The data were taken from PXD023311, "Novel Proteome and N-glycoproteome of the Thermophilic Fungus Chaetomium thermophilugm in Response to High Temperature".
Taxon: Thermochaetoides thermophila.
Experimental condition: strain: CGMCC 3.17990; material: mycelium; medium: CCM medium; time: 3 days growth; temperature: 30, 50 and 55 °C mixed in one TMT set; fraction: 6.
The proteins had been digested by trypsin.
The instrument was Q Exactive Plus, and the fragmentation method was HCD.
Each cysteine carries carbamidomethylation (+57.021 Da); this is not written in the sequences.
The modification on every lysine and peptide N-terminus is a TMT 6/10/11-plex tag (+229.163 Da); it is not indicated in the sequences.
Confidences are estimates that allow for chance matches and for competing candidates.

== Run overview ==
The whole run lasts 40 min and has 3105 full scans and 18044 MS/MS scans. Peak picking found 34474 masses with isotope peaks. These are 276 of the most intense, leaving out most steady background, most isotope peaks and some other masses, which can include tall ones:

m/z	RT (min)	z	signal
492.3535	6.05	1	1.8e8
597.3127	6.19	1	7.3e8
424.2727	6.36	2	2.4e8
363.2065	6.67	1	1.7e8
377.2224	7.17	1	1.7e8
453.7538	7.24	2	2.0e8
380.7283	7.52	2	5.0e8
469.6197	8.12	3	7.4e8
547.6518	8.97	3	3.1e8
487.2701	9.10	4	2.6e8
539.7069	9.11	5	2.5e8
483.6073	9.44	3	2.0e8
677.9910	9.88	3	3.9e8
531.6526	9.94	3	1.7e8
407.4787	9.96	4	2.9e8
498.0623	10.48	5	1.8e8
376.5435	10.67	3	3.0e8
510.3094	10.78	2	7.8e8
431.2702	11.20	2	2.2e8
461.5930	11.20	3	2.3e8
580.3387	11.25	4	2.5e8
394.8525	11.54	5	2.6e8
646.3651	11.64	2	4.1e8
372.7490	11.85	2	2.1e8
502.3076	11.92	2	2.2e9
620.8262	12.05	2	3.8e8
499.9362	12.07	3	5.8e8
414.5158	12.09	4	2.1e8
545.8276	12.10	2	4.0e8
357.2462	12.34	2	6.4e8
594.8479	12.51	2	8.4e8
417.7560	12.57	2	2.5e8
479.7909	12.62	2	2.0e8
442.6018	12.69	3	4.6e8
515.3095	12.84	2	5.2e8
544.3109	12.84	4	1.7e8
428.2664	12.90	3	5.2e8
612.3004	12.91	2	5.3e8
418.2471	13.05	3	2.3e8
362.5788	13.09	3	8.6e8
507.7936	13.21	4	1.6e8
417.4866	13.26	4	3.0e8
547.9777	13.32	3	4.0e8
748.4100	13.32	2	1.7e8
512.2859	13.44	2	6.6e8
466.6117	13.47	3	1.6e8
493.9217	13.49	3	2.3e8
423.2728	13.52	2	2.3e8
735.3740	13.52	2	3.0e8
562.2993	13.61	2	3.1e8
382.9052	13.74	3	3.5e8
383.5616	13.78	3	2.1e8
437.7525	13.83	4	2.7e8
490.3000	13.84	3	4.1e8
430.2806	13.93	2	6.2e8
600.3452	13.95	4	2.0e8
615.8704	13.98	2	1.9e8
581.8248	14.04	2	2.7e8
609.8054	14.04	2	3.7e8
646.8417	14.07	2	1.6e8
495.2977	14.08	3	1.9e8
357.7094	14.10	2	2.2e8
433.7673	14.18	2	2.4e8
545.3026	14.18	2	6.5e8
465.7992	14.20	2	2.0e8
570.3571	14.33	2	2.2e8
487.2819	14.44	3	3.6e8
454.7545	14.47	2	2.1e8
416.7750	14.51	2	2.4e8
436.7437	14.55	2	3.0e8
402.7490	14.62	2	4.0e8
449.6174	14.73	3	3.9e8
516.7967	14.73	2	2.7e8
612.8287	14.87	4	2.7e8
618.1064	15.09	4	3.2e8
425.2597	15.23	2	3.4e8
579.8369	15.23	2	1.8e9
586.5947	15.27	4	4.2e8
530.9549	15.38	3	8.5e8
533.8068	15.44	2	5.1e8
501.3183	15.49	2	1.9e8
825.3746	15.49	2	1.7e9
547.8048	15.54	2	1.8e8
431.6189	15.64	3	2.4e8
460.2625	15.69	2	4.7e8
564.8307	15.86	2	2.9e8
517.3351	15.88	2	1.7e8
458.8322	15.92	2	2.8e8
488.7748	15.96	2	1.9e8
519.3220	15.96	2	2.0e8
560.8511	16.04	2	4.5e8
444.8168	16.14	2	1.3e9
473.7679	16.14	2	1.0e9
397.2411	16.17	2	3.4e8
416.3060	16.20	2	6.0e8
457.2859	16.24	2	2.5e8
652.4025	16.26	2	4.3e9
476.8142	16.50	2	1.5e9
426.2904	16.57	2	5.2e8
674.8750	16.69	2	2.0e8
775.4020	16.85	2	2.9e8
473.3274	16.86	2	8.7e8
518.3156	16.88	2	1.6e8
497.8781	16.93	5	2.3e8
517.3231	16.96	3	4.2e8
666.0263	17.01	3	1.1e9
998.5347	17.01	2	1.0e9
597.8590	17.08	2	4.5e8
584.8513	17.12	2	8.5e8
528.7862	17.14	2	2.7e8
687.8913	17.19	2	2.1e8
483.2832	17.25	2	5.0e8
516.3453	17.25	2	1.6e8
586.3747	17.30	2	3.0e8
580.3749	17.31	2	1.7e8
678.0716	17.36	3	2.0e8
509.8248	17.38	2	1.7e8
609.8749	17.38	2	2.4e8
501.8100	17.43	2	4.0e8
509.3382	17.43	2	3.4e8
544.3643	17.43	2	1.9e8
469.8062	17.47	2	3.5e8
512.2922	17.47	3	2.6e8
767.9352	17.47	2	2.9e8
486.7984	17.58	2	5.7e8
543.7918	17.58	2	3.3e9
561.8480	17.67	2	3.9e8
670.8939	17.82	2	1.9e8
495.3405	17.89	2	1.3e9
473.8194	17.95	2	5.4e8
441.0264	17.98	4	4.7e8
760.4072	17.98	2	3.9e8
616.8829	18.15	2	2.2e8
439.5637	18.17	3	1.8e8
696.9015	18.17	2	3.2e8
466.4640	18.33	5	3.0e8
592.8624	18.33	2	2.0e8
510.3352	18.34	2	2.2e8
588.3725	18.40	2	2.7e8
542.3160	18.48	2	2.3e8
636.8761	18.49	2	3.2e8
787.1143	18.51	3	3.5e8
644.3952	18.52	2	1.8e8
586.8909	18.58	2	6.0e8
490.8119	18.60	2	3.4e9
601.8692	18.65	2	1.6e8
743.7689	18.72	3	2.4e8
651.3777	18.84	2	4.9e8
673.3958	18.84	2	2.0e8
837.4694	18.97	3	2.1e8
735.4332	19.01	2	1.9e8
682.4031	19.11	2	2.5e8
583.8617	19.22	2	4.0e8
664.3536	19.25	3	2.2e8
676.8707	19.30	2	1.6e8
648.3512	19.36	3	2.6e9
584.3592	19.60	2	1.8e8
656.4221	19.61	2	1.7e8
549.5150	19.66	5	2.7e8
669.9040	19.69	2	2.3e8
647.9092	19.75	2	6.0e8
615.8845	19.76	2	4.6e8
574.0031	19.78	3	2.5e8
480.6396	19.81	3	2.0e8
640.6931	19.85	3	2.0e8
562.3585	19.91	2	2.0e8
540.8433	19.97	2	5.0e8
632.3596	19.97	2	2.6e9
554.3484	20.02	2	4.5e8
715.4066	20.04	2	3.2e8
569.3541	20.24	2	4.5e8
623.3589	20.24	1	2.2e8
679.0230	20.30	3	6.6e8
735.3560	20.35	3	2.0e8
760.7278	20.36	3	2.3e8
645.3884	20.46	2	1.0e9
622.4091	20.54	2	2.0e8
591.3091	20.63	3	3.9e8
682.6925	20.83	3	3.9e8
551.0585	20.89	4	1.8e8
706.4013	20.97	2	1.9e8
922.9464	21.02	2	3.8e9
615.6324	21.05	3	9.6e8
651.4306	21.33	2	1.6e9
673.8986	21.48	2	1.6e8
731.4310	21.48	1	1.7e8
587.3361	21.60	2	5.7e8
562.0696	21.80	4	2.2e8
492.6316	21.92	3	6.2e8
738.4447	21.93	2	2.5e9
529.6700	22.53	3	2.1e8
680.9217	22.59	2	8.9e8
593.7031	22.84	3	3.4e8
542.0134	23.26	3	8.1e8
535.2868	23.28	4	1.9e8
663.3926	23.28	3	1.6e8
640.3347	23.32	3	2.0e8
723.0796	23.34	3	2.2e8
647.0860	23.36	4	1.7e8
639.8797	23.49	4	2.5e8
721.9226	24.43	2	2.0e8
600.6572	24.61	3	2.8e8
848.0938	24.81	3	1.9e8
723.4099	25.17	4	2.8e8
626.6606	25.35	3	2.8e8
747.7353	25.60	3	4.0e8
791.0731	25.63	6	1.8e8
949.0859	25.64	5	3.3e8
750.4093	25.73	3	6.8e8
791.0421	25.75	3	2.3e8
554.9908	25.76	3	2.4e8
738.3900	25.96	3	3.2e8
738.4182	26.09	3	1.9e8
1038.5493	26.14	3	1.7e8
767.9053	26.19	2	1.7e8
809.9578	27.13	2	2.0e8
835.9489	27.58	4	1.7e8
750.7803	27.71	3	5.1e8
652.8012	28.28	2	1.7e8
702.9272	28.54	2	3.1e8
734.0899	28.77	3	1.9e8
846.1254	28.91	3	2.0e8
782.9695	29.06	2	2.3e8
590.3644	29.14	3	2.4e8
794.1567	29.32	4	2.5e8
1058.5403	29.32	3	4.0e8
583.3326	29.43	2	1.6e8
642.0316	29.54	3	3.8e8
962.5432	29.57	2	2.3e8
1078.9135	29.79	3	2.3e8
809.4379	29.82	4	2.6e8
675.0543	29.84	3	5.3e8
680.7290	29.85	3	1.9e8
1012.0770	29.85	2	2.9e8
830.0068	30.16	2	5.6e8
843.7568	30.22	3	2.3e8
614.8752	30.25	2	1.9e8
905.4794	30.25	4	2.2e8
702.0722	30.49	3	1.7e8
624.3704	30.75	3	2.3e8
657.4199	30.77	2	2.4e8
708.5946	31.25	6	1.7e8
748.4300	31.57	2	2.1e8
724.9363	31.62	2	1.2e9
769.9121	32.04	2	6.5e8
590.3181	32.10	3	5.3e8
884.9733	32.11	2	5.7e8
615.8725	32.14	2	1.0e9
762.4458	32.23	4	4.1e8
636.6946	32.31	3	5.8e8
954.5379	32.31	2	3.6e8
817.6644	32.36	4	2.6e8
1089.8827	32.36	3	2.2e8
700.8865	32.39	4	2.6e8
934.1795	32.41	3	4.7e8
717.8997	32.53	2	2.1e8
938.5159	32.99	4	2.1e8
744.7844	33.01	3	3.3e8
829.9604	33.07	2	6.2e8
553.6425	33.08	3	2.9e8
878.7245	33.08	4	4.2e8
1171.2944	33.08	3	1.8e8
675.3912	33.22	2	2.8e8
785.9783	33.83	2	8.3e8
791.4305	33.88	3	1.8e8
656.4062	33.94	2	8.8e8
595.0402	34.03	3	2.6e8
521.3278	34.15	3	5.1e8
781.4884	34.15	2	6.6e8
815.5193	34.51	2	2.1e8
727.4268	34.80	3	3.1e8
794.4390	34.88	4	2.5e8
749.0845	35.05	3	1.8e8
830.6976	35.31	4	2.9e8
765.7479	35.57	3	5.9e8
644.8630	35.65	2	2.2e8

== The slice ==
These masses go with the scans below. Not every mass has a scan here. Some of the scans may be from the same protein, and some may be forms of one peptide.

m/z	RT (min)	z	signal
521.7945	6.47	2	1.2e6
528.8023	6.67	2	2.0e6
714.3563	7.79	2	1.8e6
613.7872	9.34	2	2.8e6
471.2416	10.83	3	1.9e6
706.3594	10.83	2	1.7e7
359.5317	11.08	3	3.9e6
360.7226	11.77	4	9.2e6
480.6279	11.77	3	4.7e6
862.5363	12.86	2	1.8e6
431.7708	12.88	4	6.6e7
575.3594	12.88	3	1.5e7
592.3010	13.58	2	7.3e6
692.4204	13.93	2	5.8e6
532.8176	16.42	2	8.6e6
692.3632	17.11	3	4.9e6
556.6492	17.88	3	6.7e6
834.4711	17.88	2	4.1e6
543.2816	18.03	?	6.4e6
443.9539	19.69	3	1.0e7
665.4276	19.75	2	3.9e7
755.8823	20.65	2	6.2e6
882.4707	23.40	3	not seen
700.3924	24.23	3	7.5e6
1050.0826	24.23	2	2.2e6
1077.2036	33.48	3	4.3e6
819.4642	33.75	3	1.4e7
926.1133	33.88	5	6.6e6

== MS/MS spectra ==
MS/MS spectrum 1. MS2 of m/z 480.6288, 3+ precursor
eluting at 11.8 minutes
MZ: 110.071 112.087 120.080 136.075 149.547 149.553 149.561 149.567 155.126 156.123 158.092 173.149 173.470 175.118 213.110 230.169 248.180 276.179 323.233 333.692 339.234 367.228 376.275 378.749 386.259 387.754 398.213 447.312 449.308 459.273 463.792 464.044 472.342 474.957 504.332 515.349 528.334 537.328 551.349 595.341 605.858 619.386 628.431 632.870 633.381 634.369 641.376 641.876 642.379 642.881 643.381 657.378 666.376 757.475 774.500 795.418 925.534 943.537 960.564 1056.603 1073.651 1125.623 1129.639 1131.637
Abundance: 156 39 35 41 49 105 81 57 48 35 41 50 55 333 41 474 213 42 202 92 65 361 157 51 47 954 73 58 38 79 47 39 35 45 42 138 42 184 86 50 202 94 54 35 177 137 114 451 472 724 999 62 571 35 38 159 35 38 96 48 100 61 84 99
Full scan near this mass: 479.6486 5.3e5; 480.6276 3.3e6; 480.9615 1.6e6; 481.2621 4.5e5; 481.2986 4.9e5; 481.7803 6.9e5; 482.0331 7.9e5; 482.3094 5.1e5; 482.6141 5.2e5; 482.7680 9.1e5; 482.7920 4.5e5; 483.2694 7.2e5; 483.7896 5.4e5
Candidate: HIADELKR - 99%
Identified fragments: 110.07 is immonium H, 112.09 is immonium R-NH3, 158.09 is y1-NH3, 175.12 is y1, 230.17 is tag ion, 276.18 is b3++, 323.23 is y3++, 333.69 is b4++, 339.23 is a1, 367.23 is b1, 378.75 is y4-H2O++, 387.75 is y4++, 398.21 is b5++, 474.96 is prec-NH3+++, 515.35 is y2-NH3, 537.33 is y7++, 551.35 is b3, 628.43 is y3-NH3, 633.38 is b7++, 666.38 is b4, 757.48 is y4-NH3, 774.50 is y4, 795.42 is b5, 943.54 is y6-NH3, 960.56 is y6, 1073.65 is y7

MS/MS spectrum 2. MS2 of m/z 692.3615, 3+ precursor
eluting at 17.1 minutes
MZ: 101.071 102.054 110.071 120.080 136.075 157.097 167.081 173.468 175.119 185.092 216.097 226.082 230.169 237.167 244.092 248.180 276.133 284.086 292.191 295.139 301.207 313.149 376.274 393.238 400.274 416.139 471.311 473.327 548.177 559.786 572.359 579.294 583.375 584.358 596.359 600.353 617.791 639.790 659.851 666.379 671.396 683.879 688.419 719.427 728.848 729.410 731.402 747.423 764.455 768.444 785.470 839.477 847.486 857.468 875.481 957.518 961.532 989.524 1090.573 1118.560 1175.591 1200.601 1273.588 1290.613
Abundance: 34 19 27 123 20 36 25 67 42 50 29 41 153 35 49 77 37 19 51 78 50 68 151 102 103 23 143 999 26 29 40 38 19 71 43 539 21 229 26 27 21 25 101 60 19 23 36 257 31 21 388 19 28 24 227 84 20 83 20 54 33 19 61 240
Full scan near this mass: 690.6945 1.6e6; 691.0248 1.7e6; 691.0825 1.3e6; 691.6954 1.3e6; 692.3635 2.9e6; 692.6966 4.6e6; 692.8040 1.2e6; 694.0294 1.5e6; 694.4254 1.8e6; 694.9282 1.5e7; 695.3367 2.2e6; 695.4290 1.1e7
Candidate: AVAEFQNEGDPSQPK - 99%
Identified fragments: 101.07 is immonium Q, 102.05 is immonium E, 120.08 is immonium F, 157.10 is int. PS-CO, 167.08 is int. PS-H2O, 185.09 is int. PS, 216.10 is int. SQ, 226.08 is int. NE-H2O, 230.17 is tag ion, 237.17 is y2++, 244.09 is int. NE, 276.13 is int. FQ, 295.14 is int. PSQ-H2O, 301.21 is b1, 313.15 is int. PSQ, 376.27 is y1, 393.24 is y5++, 400.27 is b2, 416.14 is int. NEGD, 471.31 is b3, 473.33 is y2, 572.36 is a4, 583.38 is y3-H2O, 584.36 is y3-NH3, 600.35 is b4, 671.40 is y4-NH3, 688.42 is y4, 719.43 is a5, 729.41 is b5-H2O, 747.42 is b5, 768.44 is y5-NH3, 785.47 is y5, 847.49 is a6, 857.47 is b6-H2O, 875.48 is b6, 957.52 is y7, 961.53 is a7, 989.52 is b7, 1090.57 is a8, 1118.56 is b8, 1175.59 is b9, 1200.60 is y9, 1273.59 is b10-NH3, 1290.61 is b10

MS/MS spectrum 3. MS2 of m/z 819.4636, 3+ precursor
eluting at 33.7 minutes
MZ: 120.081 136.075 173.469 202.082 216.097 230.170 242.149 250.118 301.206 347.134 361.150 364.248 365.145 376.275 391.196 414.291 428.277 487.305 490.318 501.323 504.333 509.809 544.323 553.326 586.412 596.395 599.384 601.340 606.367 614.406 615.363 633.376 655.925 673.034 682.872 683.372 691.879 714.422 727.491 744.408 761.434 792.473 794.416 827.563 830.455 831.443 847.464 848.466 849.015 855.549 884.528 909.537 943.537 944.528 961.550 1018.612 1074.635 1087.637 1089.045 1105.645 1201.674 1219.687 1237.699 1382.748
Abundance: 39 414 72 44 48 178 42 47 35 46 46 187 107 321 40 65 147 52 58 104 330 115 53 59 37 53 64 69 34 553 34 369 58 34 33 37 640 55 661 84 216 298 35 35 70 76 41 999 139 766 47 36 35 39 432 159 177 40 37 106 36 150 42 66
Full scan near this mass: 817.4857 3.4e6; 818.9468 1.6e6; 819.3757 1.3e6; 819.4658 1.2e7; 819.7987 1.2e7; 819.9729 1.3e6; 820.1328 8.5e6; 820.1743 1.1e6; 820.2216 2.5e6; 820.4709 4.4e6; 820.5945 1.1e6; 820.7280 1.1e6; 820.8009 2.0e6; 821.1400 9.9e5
Candidate: AISLIQYSNYLISQEQK - 99%
Identified fragments: 136.08 is immonium Y, 202.08 is int. SN, 216.10 is int. SQ, 230.17 is tag ion, 242.15 is int. IQ, 301.21 is b1, 347.13 is int. YSN-H2O, 365.15 is int. YSN, 376.28 is y1, 391.20 is int. NYL, 414.29 is b2, 487.31 is y2-NH3, 501.32 is b3, 504.33 is y2, 586.41 is a4, 596.40 is b4-H2O, 614.41 is b4, 615.36 is y3-H2O, 633.38 is y3, 727.49 is b5, 744.41 is y4-NH3, 761.43 is y4, 830.46 is y5-H2O, 831.44 is y5-NH3, 848.47 is y5, 855.55 is b6, 943.54 is y6-H2O, 944.53 is y6-NH3, 961.55 is y6, 1018.61 is b7, 1074.64 is y7, 1087.64 is b8-H2O, 1105.65 is b8, 1201.67 is b9-H2O, 1219.69 is b9, 1237.70 is y8, 1382.75 is b10

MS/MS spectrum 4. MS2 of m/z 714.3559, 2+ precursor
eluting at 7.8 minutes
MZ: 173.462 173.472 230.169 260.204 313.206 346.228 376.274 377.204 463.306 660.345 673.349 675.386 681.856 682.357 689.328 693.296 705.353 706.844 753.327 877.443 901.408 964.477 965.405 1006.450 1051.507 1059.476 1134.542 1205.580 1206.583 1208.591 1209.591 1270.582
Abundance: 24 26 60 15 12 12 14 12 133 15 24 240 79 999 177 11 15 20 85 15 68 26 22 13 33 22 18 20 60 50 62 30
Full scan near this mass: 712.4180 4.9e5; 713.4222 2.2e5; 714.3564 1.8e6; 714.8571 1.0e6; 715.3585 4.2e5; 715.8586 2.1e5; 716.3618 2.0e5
Candidate: M[Oxidation]SSSDPDSK - 99%
Identified fragments: 230.17 is tag ion, 376.27 is y1, 377.20 is b1, 463.31 is y2, 675.39 is y4, 682.36 is prec-CH4SO++, 689.33 is b5-CH4SO, 705.35 is prec-H2O++, 753.33 is b5, 877.44 is y6, 901.41 is b7-CH4SO, 964.48 is y7, 965.41 is b7, 1051.51 is y8

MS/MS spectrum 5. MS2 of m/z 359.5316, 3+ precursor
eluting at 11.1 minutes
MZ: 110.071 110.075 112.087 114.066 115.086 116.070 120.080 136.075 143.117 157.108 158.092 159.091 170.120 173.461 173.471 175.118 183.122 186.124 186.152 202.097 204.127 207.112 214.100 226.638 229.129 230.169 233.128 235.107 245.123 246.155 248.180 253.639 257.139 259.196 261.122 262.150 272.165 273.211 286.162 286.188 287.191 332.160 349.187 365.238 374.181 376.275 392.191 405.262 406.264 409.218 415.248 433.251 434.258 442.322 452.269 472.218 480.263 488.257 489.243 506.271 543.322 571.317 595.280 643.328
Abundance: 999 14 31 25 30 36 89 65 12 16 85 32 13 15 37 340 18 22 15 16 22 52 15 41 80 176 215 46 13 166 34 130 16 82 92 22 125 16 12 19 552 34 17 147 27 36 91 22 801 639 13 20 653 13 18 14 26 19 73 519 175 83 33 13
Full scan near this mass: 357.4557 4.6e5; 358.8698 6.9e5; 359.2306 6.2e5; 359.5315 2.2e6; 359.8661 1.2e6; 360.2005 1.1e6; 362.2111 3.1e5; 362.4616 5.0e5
Candidate: GFHPYAR - 99%
Identified fragments: 110.07 is immonium H, 112.09 is immonium R-NH3, 120.08 is immonium F, 136.08 is immonium Y, 157.11 is y1-H2O, 158.09 is y1-NH3, 175.12 is y1, 207.11 is int. YA-CO, 229.13 is y2-NH3, 230.17 is tag ion, 233.13 is int. PY-CO, 235.11 is int. YA, 245.12 is y4-NH3++, 246.16 is y2, 253.64 is y4++, 259.20 is a1, 261.12 is int. PY, 286.16 is b3++, 287.19 is b1, 332.16 is int. PYA, 392.19 is y3-NH3, 406.26 is a2, 409.22 is y3, 434.26 is b2, 488.26 is y4-H2O, 489.24 is y4-NH3, 506.27 is y4, 543.32 is a3, 571.32 is b3, 643.33 is y5

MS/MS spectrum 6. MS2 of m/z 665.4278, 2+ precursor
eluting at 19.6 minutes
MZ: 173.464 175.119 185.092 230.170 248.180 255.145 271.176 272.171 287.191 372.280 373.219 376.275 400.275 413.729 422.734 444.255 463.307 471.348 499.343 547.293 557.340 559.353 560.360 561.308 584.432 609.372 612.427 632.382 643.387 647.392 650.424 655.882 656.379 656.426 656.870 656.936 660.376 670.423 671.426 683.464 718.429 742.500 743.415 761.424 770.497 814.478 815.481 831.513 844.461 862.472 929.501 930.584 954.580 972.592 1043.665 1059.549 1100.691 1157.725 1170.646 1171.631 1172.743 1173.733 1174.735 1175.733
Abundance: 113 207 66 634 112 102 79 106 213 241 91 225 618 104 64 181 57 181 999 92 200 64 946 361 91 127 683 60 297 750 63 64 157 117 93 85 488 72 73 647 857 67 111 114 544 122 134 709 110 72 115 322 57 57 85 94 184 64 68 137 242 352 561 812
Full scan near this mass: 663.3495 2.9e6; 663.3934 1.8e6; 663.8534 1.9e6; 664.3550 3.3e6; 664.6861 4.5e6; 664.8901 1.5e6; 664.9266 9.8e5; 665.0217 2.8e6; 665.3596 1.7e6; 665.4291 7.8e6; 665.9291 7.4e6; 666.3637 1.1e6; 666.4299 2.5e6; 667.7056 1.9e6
Candidate: GLVIASPSK - 99%
Identified fragments: 185.09 is int. SP, 230.17 is tag ion, 287.19 is b1, 372.28 is a2, 376.28 is y1, 400.28 is b2, 463.31 is y2, 471.35 is a3, 499.34 is b3, 560.36 is y3, 584.43 is a4, 612.43 is b4, 647.39 is y4, 656.43 is prec-H2O++, 683.46 is b5, 718.43 is y5, 742.50 is a6, 770.50 is b6, 814.48 is y6-NH3, 831.51 is y6, 930.58 is y7, 954.58 is b8, 1043.67 is y8
Looks chimeric with: TTEVTTAEDGSLIATPR (3+), giving 175.12 is y1, 272.17 is y2, 373.22 is y3, 444.26 is y4, 557.34 is y5, 561.31 is b3, 660.38 is b4, 670.42 is y6, 761.42 is b5, 862.47 is b6, 929.50 is y9

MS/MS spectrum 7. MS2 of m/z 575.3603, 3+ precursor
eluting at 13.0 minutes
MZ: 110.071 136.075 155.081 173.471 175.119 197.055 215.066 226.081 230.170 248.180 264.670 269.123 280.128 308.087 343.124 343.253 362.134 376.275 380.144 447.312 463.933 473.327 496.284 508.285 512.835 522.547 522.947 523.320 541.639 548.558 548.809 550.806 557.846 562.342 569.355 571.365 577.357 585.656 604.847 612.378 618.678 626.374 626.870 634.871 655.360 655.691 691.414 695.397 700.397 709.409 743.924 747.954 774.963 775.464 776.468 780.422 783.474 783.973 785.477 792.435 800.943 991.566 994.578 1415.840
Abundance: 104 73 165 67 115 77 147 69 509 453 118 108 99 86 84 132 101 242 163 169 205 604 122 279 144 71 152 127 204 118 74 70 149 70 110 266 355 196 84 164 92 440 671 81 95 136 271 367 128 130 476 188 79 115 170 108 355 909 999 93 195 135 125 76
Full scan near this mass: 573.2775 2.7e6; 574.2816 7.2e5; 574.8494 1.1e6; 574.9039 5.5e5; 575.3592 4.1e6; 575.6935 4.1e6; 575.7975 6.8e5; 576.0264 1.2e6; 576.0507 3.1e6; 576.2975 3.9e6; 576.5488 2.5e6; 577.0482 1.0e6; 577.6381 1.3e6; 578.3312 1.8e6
Candidate: ILDEGKHPK - 99%
Identified fragments: 110.07 is immonium H, 230.17 is tag ion, 343.25 is b1, 376.28 is y1, 473.33 is y2, 512.84 is y5++, 557.85 is b6++, 569.36 is prec-H2O+++, 571.37 is b3, 577.36 is y6++, 626.37 is b7++, 626.87 is b7++ M+1, 634.87 is y7++, 691.41 is y8++

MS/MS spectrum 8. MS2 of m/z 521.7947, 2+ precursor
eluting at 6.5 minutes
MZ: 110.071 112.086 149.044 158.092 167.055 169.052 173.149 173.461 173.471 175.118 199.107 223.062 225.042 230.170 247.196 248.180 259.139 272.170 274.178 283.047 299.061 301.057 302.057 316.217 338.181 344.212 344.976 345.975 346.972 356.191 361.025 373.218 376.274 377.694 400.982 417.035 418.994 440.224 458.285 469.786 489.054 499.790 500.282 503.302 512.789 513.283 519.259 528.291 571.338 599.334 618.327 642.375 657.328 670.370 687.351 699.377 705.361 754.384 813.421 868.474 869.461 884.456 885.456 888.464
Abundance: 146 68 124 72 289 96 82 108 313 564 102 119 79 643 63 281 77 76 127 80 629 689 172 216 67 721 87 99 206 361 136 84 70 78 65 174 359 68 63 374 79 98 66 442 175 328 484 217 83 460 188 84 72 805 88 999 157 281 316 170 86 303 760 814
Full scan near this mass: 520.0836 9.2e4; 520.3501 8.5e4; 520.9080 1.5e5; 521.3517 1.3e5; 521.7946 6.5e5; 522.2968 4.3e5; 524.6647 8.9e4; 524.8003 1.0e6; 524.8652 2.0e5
Candidate: NPSAAPTR - 98%
Identified fragments: 112.09 is immonium R-NH3, 158.09 is y1-NH3, 175.12 is y1, 230.17 is tag ion, 259.14 is y2-NH3, 316.22 is a1, 344.21 is b1, 356.19 is y3-NH3, 373.22 is y3, 512.79 is prec-H2O++, 513.28 is prec-NH3++, 528.29 is b3, 571.34 is a4, 599.33 is b4, 642.38 is a5, 670.37 is b5, 699.38 is y7, 868.47 is b7

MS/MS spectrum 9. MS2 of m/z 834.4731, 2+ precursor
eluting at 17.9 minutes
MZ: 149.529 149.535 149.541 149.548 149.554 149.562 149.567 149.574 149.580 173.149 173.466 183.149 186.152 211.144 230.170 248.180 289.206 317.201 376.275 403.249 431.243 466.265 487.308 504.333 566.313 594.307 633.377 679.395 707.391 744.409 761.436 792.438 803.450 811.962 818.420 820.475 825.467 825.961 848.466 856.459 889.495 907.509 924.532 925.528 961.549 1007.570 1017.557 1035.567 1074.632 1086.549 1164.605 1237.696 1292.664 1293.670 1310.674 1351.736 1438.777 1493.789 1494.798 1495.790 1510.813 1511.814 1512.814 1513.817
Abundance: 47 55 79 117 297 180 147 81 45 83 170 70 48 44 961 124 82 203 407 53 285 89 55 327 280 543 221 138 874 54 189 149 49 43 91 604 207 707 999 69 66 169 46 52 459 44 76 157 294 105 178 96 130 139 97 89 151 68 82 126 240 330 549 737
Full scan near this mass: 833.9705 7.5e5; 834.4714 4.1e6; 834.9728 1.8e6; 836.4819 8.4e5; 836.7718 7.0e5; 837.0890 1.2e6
Compared with scan 3, the neutral mass is about 788.44 Da lighter. Shared peaks include that scan's y1, y2, y3, y4, y5, y6, y7 and y8. Moved by the same mass: scan 3's b8 to 317.20 (b1 here), b9 to 431.24 (b2 here), b10 to 594.31 (b3 here).
Candidate: SNYLISQEQK - 99%
Identified fragments: 230.17 is tag ion, 289.21 is a1, 317.20 is b1, 376.28 is y1, 403.25 is a2, 431.24 is b2, 487.31 is y2-NH3, 504.33 is y2, 566.31 is a3, 594.31 is b3, 633.38 is y3, 679.40 is a4, 707.39 is b4, 744.41 is y4-NH3, 761.44 is y4, 803.45 is b5-NH3, 820.48 is b5, 825.47 is prec-H2O++, 825.96 is prec-NH3++, 848.47 is y5, 889.50 is b6-H2O, 907.51 is b6, 961.55 is y6, 1007.57 is a7, 1017.56 is b7-H2O, 1035.57 is b7, 1074.63 is y7, 1164.61 is b8, 1237.70 is y8, 1292.66 is b9, 1293.67 is b9 M+1, 1351.74 is y9

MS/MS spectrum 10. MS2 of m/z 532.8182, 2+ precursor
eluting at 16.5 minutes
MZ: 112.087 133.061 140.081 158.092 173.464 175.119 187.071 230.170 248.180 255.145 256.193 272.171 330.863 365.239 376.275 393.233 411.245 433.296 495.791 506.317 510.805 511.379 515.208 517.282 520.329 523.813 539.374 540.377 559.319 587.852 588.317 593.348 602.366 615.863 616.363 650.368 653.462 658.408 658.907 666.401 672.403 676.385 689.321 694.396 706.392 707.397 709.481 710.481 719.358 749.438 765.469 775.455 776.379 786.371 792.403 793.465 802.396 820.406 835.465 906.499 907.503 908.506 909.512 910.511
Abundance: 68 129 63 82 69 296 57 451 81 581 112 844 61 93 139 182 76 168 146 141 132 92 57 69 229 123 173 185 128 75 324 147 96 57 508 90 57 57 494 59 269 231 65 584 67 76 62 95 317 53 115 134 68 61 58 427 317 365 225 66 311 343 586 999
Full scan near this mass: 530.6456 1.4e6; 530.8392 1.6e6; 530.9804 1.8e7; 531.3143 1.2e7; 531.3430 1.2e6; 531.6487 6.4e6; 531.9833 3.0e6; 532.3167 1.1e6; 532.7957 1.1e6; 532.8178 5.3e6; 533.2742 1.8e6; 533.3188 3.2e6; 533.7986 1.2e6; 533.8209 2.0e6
Candidate: YLSTVPR - 99%
Identified fragments: 112.09 is immonium R-NH3, 158.09 is y1-NH3, 175.12 is y1, 230.17 is tag ion, 255.15 is y2-NH3, 272.17 is y2, 365.24 is a1, 393.23 is b1, 506.32 is b2, 523.81 is prec-H2O++, 559.32 is y5, 593.35 is b3, 666.40 is a4, 672.40 is y6, 676.39 is b4-H2O, 694.40 is b4, 765.47 is a5, 775.46 is b5-H2O, 793.47 is b5

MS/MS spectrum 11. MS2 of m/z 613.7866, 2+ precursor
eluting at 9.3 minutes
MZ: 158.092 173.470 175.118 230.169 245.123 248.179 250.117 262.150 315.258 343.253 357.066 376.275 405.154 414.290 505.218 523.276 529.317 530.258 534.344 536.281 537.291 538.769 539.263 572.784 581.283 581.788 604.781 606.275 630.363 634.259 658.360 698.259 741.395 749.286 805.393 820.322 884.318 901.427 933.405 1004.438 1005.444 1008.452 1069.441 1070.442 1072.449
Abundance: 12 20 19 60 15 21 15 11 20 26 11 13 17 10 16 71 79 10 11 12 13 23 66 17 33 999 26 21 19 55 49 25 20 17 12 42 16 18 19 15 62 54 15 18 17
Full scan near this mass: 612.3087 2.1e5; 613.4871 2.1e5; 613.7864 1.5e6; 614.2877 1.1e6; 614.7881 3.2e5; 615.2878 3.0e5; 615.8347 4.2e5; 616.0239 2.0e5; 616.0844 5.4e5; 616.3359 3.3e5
Candidate: IADEM[Oxidation]CSR - 99%
Identified fragments: 158.09 is y1-NH3, 175.12 is y1, 230.17 is tag ion, 245.12 is y2-NH3, 262.15 is y2, 315.26 is a1, 343.25 is b1, 405.15 is y3-NH3, 414.29 is b2, 505.22 is y4-CH4SO, 529.32 is b3, 581.79 is prec-CH4SO++, 604.78 is prec-H2O++, 630.36 is a4, 634.26 is y5-CH4SO, 658.36 is b4, 698.26 is y5, 741.40 is b5-CH4SO, 749.29 is y6-CH4SO, 805.39 is b5, 820.32 is y7-CH4SO, 884.32 is y7, 901.43 is b6-CH4SO

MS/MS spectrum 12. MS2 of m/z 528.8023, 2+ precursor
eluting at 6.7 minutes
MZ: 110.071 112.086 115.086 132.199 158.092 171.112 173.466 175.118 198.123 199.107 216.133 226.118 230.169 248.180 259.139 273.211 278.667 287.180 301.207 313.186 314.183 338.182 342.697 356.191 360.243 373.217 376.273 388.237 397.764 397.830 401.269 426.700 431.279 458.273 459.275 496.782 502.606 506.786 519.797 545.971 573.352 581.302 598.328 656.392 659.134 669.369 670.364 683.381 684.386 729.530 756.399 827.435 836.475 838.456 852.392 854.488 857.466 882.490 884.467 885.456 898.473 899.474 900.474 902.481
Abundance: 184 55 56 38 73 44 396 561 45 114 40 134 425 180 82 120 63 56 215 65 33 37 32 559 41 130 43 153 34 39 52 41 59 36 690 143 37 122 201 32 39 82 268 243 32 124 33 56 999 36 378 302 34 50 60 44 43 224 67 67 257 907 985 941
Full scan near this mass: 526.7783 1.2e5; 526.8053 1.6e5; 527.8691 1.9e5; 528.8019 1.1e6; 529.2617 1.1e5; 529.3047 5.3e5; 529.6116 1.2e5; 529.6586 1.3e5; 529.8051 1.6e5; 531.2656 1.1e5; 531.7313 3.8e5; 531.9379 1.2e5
Candidate: ASAPQPTR - 98%
Identified fragments: 112.09 is immonium R-NH3, 158.09 is y1-NH3, 171.11 is int. PT-CO, 175.12 is y1, 198.12 is int. PQ-CO, 199.11 is int. PT, 226.12 is int. PQ, 230.17 is tag ion, 259.14 is y2-NH3, 273.21 is a1, 301.21 is b1, 356.19 is y3-NH3, 360.24 is a2, 373.22 is y3, 388.24 is b2, 431.28 is a3, 459.28 is b3, 519.80 is prec-H2O++, 581.30 is y5-NH3, 598.33 is y5, 656.39 is a5, 669.37 is y6, 684.39 is b5, 756.40 is y7, 854.49 is a7, 882.49 is b7

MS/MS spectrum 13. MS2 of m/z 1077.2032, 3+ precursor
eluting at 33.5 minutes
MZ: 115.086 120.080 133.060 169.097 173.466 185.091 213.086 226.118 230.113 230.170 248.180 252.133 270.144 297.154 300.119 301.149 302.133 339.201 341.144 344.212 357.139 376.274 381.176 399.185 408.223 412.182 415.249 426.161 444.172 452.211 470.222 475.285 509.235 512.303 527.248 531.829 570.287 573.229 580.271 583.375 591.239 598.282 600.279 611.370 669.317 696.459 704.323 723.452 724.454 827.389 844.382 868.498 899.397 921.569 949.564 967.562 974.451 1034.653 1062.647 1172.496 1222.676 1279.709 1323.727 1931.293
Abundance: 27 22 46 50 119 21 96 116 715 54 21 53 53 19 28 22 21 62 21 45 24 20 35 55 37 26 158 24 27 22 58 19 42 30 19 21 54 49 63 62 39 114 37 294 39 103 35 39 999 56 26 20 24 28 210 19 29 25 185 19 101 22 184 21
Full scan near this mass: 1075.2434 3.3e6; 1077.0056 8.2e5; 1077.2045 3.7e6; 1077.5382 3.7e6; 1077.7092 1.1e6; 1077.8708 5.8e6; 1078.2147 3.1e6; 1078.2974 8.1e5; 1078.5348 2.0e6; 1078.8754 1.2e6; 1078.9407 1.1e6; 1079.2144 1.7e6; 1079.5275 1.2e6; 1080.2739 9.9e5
Candidate: NAPVLPQICTPSDGSFIGTFAPATEAGAPN - 90%
Identified fragments: 120.08 is immonium F, 133.06 is y1, 169.10 is int. AP, 185.09 is int. PS, 213.09 is y2-NH3, 226.12 is int. PQ, 230.11 is y2, 230.17 is tag ion, 252.13 is int. PAT-H2O, 270.14 is int. PAT, 297.15 is int. AGAP, 300.12 is int. PSD, 301.15 is y3, 302.13 is int. ATE, 339.20 is int. LPQ, 341.14 is y4-NH3, 344.21 is b1, 357.14 is int. PSDG, 399.19 is int. PATE, 412.18 is y5-NH3, 415.25 is b2, 444.17 is int. PSDGS, 470.22 is int. PATEA, 512.30 is b3, 527.25 is int. PATEAG, 583.38 is a4, 591.24 is int. PSDGSF, 600.28 is int. PQICT, 611.37 is b4, 696.46 is a5, 724.45 is b5, 827.39 is y9, 921.57 is a7, 949.56 is b7, 1034.65 is a8, 1062.65 is b8, 1222.68 is b9, 1323.73 is b10

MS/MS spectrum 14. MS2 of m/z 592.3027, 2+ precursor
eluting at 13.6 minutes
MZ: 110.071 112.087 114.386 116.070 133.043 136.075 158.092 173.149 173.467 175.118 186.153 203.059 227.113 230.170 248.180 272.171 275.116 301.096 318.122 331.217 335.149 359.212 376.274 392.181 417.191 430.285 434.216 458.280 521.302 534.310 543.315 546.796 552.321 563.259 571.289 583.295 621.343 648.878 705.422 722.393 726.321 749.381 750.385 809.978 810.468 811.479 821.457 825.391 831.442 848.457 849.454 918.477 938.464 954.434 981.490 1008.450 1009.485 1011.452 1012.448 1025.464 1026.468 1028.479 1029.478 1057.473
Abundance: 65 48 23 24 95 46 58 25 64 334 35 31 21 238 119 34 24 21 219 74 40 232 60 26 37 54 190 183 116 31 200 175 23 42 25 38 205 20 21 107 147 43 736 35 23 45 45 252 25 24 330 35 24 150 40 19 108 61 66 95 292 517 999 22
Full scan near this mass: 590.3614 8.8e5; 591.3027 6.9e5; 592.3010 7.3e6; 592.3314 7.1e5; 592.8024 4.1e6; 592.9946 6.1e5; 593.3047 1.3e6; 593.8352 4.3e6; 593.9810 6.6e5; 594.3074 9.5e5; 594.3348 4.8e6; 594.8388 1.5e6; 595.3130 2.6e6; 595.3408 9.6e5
Candidate: EVYEVCR - 99%
Identified fragments: 112.09 is immonium R-NH3, 133.04 is immonium C(cam), 136.08 is immonium Y, 158.09 is y1-NH3, 175.12 is y1, 230.17 is tag ion, 318.12 is y2-NH3, 331.22 is a1, 335.15 is y2, 359.21 is b1, 392.18 is int. VYE, 417.19 is y3-NH3, 430.29 is a2, 434.22 is y3, 458.28 is b2, 563.26 is y4, 583.30 is prec-H2O++, 621.34 is b3, 722.39 is a4, 726.32 is y5, 750.39 is b4, 821.46 is a5, 825.39 is y6, 831.44 is b5-H2O, 849.45 is b5, 981.49 is a6, 1009.49 is b6

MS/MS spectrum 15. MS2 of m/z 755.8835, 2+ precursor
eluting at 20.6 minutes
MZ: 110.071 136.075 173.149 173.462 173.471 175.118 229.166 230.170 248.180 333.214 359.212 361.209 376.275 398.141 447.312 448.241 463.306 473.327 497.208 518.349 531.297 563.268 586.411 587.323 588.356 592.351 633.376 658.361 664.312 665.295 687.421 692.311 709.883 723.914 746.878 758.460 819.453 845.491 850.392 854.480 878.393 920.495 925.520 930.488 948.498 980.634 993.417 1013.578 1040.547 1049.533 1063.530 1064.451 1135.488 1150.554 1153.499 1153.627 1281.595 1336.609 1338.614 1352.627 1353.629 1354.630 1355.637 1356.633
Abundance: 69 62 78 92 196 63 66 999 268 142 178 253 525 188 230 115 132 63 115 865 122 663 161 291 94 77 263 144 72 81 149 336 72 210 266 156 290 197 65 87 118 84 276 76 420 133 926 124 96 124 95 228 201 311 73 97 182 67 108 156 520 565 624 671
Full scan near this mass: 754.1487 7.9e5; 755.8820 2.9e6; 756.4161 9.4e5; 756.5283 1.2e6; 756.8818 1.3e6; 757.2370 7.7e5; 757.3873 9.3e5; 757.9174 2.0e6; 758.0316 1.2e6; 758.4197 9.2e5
Candidate: MSDEWDAAK - 99%
Identified fragments: 230.17 is tag ion, 333.21 is a1, 361.21 is b1, 376.28 is y1, 447.31 is y2, 448.24 is b2, 518.35 is y3, 563.27 is b3, 633.38 is y4, 664.31 is a4, 692.31 is b4, 746.88 is prec-H2O++, 819.45 is y5, 850.39 is a5, 878.39 is b5, 930.49 is y6-H2O, 948.50 is y6, 993.42 is b6, 1063.53 is y7, 1064.45 is b7, 1135.49 is b8, 1150.55 is y8

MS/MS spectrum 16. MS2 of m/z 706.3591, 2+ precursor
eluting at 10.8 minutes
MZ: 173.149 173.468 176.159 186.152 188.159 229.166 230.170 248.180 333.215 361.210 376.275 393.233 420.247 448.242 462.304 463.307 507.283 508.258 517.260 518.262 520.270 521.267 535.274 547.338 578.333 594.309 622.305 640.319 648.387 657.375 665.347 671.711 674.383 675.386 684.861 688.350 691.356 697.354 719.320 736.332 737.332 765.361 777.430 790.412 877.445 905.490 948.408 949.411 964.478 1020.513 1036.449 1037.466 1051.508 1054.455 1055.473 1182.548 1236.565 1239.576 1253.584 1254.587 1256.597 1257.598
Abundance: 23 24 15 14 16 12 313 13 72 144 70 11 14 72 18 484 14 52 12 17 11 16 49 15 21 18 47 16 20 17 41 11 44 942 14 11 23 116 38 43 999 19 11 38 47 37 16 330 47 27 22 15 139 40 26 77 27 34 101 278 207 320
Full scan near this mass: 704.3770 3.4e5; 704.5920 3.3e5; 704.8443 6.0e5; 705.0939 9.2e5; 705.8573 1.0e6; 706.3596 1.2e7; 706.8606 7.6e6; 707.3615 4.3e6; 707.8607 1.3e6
Against scan 4, this peptide measures about 15.99 Da lighter. The peaks in common include scan 4's y1, y2, y4, y6, y7 and y8. Moved by the same mass: scan 4's b1 to 361.21, b5 to 737.33, b7 to 949.41.
Candidate: MSSSDPDSK - 99%
Identified fragments: 230.17 is tag ion, 333.22 is a1, 361.21 is b1, 376.28 is y1, 420.25 is a2, 448.24 is b2, 463.31 is y2, 507.28 is a3, 517.26 is b3-H2O, 535.27 is b3, 578.33 is y3, 594.31 is a4, 622.31 is b4, 657.38 is y4-H2O, 675.39 is y4, 697.35 is prec-H2O++, 719.32 is b5-H2O, 737.33 is b5, 790.41 is y5, 877.45 is y6, 949.41 is b7, 964.48 is y7, 1036.45 is b8, 1051.51 is y8
Looks chimeric with: YDQETGNK (2+), giving 508.26 is b2, 547.34 is y3, 648.39 is y4, 765.36 is b4, 777.43 is y5, 905.49 is y6, 1020.51 is y7, 1037.47 is b7

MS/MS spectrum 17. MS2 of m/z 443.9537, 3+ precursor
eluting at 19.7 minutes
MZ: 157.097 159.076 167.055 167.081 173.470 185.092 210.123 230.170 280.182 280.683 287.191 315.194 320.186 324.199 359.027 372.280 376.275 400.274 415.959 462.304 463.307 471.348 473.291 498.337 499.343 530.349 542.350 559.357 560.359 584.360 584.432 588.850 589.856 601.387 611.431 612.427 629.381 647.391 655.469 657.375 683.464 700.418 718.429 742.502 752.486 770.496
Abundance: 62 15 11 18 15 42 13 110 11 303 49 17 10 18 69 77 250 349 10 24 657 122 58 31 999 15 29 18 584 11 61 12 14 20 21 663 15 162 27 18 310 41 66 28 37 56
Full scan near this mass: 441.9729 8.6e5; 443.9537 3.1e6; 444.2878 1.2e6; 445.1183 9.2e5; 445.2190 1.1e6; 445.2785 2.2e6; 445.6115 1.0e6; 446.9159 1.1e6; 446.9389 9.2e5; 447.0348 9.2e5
Same neutral mass as scan 6, in a different charge state and at about the same time. Shared peaks include that scan's b4, b5, b6, y1, y2, y3, y4 and y5.
Candidate: GLVIASPSK - 99%
Identified fragments: 157.10 is int. SP-CO, 159.08 is int. AS, 167.08 is int. SP-H2O, 185.09 is int. SP, 230.17 is tag ion, 280.68 is y3++, 287.19 is b1, 315.19 is y4-H2O++, 324.20 is y4++, 372.28 is a2, 376.28 is y1, 400.27 is b2, 463.31 is y2, 471.35 is a3, 499.34 is b3, 542.35 is y3-H2O, 560.36 is y3, 584.43 is a4, 612.43 is b4, 629.38 is y4-H2O, 647.39 is y4, 655.47 is a5, 683.46 is b5, 700.42 is y5-H2O, 718.43 is y5, 742.50 is a6, 752.49 is b6-H2O, 770.50 is b6

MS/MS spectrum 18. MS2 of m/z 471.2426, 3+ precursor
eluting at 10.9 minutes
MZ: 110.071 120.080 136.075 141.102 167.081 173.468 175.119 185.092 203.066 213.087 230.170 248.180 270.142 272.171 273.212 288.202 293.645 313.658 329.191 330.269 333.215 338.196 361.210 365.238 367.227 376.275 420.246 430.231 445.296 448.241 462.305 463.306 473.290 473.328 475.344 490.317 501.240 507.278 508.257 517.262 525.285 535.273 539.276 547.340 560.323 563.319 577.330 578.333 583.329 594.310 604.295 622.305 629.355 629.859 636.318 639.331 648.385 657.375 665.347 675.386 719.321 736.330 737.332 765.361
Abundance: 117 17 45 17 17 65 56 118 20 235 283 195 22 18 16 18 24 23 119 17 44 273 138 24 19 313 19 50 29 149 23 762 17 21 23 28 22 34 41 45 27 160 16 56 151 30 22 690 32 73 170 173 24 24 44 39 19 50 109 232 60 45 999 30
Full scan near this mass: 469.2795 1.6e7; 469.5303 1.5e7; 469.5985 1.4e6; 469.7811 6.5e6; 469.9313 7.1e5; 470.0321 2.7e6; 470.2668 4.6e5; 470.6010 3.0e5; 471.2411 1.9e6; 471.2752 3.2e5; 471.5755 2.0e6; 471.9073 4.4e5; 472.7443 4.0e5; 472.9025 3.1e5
The same neutral mass as scan 16, at another charge and at about the same time. Shared peaks include scan 16's b2, b3, b4, b5, y1, y2, y3 and y4.
Candidate: MSSSDPDSK - 99%
Identified fragments: 185.09 is int. DP-CO, 203.07 is int. SD, 213.09 is int. DP, 230.17 is tag ion, 329.19 is y4-H2O++, 333.22 is a1, 338.20 is y4++, 361.21 is b1, 376.28 is y1, 420.25 is a2, 430.23 is b2-H2O, 445.30 is y2-H2O, 448.24 is b2, 463.31 is y2, 507.28 is a3, 517.26 is b3-H2O, 535.27 is b3, 560.32 is y3-H2O, 578.33 is y3, 594.31 is a4, 604.30 is b4-H2O, 622.31 is b4, 657.38 is y4-H2O, 675.39 is y4, 719.32 is b5-H2O, 737.33 is b5
Looks chimeric with: YDQETGNK (3+), giving 490.32 is y2, 508.26 is b2, 547.34 is y3, 636.32 is b3, 648.39 is y4, 765.36 is b4

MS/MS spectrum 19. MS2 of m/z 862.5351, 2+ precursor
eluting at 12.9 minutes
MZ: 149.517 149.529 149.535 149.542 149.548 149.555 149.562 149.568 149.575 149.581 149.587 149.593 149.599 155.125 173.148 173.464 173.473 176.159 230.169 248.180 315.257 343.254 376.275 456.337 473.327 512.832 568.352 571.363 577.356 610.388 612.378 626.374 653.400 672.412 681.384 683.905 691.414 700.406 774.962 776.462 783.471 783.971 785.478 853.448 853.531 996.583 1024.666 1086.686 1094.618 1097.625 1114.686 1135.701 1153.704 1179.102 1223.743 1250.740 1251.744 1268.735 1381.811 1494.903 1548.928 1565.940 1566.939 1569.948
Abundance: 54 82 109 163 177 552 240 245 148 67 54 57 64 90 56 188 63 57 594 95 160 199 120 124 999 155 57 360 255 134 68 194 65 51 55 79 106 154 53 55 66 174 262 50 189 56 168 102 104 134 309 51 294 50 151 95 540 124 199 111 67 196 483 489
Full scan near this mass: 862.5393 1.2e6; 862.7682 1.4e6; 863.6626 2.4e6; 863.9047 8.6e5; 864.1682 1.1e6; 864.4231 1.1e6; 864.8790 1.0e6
The same neutral mass as scan 7, at another charge and at about the same time. The peaks in common include that scan's b1, b3, b7++, y1, y2, y5++, y6++ and y8++.
Candidate: ILDEGKHPK - 99%
Identified fragments: 230.17 is tag ion, 315.26 is a1, 343.25 is b1, 376.28 is y1, 456.34 is b2, 473.33 is y2, 512.83 is y5++, 568.35 is y6-H2O++, 571.36 is b3, 577.36 is y6++, 610.39 is y3, 626.37 is b7++, 672.41 is a4, 681.38 is int. EGKH, 691.41 is y8++, 700.41 is b4, 853.53 is prec-H2O++, 1024.67 is y5, 1086.69 is a6, 1114.69 is b6, 1135.70 is y6-H2O, 1153.70 is y6, 1223.74 is a7, 1251.74 is b7, 1268.74 is y7, 1381.81 is y8

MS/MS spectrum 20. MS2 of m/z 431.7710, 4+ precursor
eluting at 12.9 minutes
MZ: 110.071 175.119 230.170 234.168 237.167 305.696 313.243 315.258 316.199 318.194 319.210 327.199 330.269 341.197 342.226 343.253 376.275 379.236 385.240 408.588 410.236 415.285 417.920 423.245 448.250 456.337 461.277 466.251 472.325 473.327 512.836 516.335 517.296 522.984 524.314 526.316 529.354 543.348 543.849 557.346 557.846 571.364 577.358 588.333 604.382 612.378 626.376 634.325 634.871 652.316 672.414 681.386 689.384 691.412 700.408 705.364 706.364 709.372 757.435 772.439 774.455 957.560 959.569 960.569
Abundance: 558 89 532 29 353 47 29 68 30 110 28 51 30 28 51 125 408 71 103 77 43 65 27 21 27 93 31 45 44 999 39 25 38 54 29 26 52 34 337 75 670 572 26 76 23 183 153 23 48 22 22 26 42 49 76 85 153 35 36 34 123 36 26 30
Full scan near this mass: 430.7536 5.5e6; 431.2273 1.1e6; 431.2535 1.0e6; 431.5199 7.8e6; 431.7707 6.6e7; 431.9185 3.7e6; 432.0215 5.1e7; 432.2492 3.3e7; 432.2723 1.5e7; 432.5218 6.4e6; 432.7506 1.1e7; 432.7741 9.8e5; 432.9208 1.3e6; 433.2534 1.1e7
The same neutral mass as scan 19, in a different charge state and at about the same time. Shared peaks include that scan's b3, b4, b7++, y1, y2, y5++, y6++ and y8++.
Candidate: ILDEGKHPK - 99%
Identified fragments: 110.07 is immonium H, 230.17 is tag ion, 237.17 is y2++, 305.70 is y3++, 315.26 is a1, 342.23 is y5+++, 343.25 is b1, 376.28 is y1, 385.24 is y6+++, 415.29 is int. GK, 417.92 is b7+++, 456.34 is b2, 461.28 is y8+++, 473.33 is y2, 512.84 is y5++, 557.85 is b6++, 571.36 is b3, 577.36 is y6++, 626.38 is b7++, 634.87 is y7++, 672.41 is a4, 681.39 is int. EGKH, 691.41 is y8++, 700.41 is b4, 757.44 is b5

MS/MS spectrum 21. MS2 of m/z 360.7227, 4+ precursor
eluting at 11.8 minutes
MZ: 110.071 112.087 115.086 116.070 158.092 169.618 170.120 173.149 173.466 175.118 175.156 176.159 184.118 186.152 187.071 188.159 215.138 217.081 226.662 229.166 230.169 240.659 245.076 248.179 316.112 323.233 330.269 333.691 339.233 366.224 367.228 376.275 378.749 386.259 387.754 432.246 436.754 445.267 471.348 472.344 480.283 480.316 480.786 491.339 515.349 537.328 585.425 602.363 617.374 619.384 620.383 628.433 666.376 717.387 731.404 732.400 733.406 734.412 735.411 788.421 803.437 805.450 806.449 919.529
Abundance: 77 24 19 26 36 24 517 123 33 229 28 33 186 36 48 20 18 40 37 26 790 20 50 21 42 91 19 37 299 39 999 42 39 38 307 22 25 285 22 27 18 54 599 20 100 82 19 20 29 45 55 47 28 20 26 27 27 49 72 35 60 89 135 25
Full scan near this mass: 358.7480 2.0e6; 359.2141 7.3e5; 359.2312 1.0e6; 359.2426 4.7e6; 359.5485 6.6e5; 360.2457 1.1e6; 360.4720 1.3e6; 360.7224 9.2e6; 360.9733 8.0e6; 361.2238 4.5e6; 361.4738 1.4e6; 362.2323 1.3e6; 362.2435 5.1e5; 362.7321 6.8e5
The same neutral mass as scan 1, in a different charge state and at about the same time. Recurring here: scan 1's b1, b4, b4++, y1, y3++, y4++ and y7++.
Candidate: HIADELKR - 99%
Identified fragments: 110.07 is immonium H, 112.09 is immonium R-NH3, 158.09 is y1-NH3, 175.12 is y1, 184.12 is b1++, 187.07 is int. AD, 217.08 is int. DE-CO, 230.17 is tag ion, 240.66 is b2++, 245.08 is int. DE, 316.11 is int. ADE, 323.23 is y3++, 333.69 is b4++, 339.23 is a1, 367.23 is b1, 378.75 is y4-H2O++, 387.75 is y4++, 436.75 is y5-NH3++, 445.27 is y5++, 471.35 is int. LK, 480.32 is b2, 480.79 is y6++, 515.35 is y2-NH3, 537.33 is y7++, 628.43 is y3-NH3, 666.38 is b4

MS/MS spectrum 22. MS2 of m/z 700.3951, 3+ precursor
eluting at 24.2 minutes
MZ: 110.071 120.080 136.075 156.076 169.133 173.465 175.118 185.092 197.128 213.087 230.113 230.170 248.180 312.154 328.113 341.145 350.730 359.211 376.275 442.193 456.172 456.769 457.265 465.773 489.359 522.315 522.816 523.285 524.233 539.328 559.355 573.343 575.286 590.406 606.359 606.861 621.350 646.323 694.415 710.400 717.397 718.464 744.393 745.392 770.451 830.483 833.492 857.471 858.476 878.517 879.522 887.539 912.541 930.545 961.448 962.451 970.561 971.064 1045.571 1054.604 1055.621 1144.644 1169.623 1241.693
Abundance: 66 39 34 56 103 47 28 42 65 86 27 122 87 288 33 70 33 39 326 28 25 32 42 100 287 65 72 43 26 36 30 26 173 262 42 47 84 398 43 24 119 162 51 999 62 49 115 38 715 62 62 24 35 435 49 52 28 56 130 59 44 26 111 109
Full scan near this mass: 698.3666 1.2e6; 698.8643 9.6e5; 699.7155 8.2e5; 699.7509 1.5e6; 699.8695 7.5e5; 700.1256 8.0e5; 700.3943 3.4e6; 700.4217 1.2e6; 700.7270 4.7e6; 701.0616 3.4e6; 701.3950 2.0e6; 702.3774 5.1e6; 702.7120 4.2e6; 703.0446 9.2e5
Candidate: ETDAVIPVDPDQTLK - 90%
Identified fragments: 169.13 is int. PV-CO, 185.09 is int. DP-CO, 197.13 is int. PV, 213.09 is int. DP, 230.11 is int. QT, 230.17 is tag ion, 312.15 is int. PVD, 328.11 is int. DPD, 341.15 is int. PDQ, 350.73 is y4-H2O++, 359.21 is b1, 376.28 is y1, 442.19 is int. PDQT, 456.17 is int. DPDQ, 456.77 is y6-H2O++, 457.27 is y6-NH3++, 465.77 is y6++, 489.36 is y2, 523.29 is y7++, 524.23 is int. PVDPD, 575.29 is b3, 590.41 is y3, 621.35 is y9++, 646.32 is b4, 717.40 is a5, 718.46 is y4, 745.39 is b5, 830.48 is a6, 833.49 is y5, 858.48 is b6, 912.54 is y6-H2O, 930.55 is y6, 1045.57 is y7, 1054.60 is b8, 1144.64 is y8, 1169.62 is b9, 1241.69 is y9

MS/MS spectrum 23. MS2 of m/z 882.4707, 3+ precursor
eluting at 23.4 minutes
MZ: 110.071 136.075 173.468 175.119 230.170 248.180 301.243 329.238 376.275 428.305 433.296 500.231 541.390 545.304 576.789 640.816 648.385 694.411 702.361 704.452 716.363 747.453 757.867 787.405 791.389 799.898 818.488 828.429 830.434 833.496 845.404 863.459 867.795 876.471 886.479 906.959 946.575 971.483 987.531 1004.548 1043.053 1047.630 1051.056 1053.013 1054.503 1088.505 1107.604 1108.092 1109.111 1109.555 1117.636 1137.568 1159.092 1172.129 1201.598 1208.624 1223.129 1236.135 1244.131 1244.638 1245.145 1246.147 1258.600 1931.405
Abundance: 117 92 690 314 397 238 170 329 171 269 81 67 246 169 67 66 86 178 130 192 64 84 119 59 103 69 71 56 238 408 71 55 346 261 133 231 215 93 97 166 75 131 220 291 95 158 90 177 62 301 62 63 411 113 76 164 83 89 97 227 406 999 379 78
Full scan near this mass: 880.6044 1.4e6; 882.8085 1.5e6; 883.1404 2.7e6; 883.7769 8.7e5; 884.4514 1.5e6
Candidate: VVLYELTPSRPTNTGNELQER - 99%
Identified fragments: 136.08 is immonium Y, 175.12 is y1, 230.17 is tag ion, 301.24 is a1, 329.24 is b1, 428.31 is b2, 500.23 is int. ELQE, 541.39 is b3, 545.30 is y4, 694.41 is b10++, 704.45 is b4, 791.39 is y14-NH3++, 799.90 is y14++, 833.50 is b5, 845.40 is y7, 876.47 is prec-H2O+++, 906.96 is y16++, 946.58 is b6, 971.48 is y17++, 1047.63 is b7, 1051.06 is b17++, 1053.01 is y18++, 1107.60 is b18++, 1109.56 is y19++, 1159.09 is y20++, 1258.60 is y11

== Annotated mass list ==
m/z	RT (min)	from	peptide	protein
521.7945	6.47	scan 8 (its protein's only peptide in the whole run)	NPSAAPTR	BHLH domain-containing protein (G0RZA9) (rests on one peptide)
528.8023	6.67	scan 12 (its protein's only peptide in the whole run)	ASAPQPTR	Large ribosomal subunit protein uL6m (G0S8U5) (rests on one peptide)
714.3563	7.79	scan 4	M[Oxidation]SSSDPDSK	Tyrosine--tRNA ligase (G0S9B8)
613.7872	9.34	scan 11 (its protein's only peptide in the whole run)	IADEM[Oxidation]CSR	Carboxylic ester hydrolase (G0RZB1) (rests on one peptide)
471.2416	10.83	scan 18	MSSSDPDSK	Tyrosine--tRNA ligase (G0S9B8)
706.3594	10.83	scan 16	MSSSDPDSK	Tyrosine--tRNA ligase (G0S9B8)
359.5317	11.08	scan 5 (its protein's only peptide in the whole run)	GFHPYAR	RRM domain-containing protein (G0SE55) (rests on one peptide)
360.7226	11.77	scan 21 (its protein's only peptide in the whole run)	HIADELKR	GPI ethanolamine phosphate transferase 2 (G0SHK1) (rests on one peptide)
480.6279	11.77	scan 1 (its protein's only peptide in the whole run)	HIADELKR	GPI ethanolamine phosphate transferase 2 (G0SHK1) (rests on one peptide)
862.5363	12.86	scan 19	ILDEGKHPK	Tyrosine--tRNA ligase (G0S9B8)
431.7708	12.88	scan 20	ILDEGKHPK	Tyrosine--tRNA ligase (G0S9B8)
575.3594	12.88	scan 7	ILDEGKHPK	Tyrosine--tRNA ligase (G0S9B8)
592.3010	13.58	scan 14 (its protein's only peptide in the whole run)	EVYEVCR	Aromatic amino acid aminotransferase-like protein (G0SE20) (rests on one peptide)
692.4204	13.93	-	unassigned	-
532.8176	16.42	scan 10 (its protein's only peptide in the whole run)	YLSTVPR	Ribosomal protein L37 (G0S101) (rests on one peptide)
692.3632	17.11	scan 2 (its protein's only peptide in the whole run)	AVAEFQNEGDPSQPK	UBA domain-containing protein (G0SG67) (rests on one peptide)
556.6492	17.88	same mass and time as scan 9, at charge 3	SNYLISQEQK	Glucoamylase (G0S3E5)
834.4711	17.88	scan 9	SNYLISQEQK	Glucoamylase (G0S3E5)
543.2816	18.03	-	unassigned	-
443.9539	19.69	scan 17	GLVIASPSK	Glucoamylase (G0S3E5)
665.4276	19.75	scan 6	GLVIASPSK	Glucoamylase (G0S3E5)
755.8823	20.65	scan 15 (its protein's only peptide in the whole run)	MSDEWDAAK	Uncharacterized protein (G0S5W5) (rests on one peptide)
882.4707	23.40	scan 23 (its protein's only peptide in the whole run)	VVLYELTPSRPTNTGNELQER	Uncharacterized protein (G0S5X1) (rests on one peptide)
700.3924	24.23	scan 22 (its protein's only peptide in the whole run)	ETDAVIPVDPDQTLK	Uncharacterized protein (G0S7X0) (rests on one peptide)
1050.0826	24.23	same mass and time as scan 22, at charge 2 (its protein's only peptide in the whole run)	ETDAVIPVDPDQTLK	Uncharacterized protein (G0S7X0) (rests on one peptide)
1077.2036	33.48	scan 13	NAPVLPQICTPSDGSFIGTFAPATEAGAPN	Glucoamylase (G0S3E5)
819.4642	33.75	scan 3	AISLIQYSNYLISQEQK	Glucoamylase (G0S3E5)
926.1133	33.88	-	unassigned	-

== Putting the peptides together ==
- Scans 3, 6, 9, 13 and 17: 4 peptides of Glucoamylase (CTHT_0020730, G0S3E5, Chaetomium thermophilum). These scans cover residues 92-100, 190-206 and 508-537 of its 663 residues.
- Scans 4, 7, 16, 18, 19 and 20: 2 peptides of Tyrosine--tRNA ligase (CTHT_0045260, G0S9B8, Chaetomium thermophilum). These scans cover residues 29-37 and 223-231 of its 399 residues.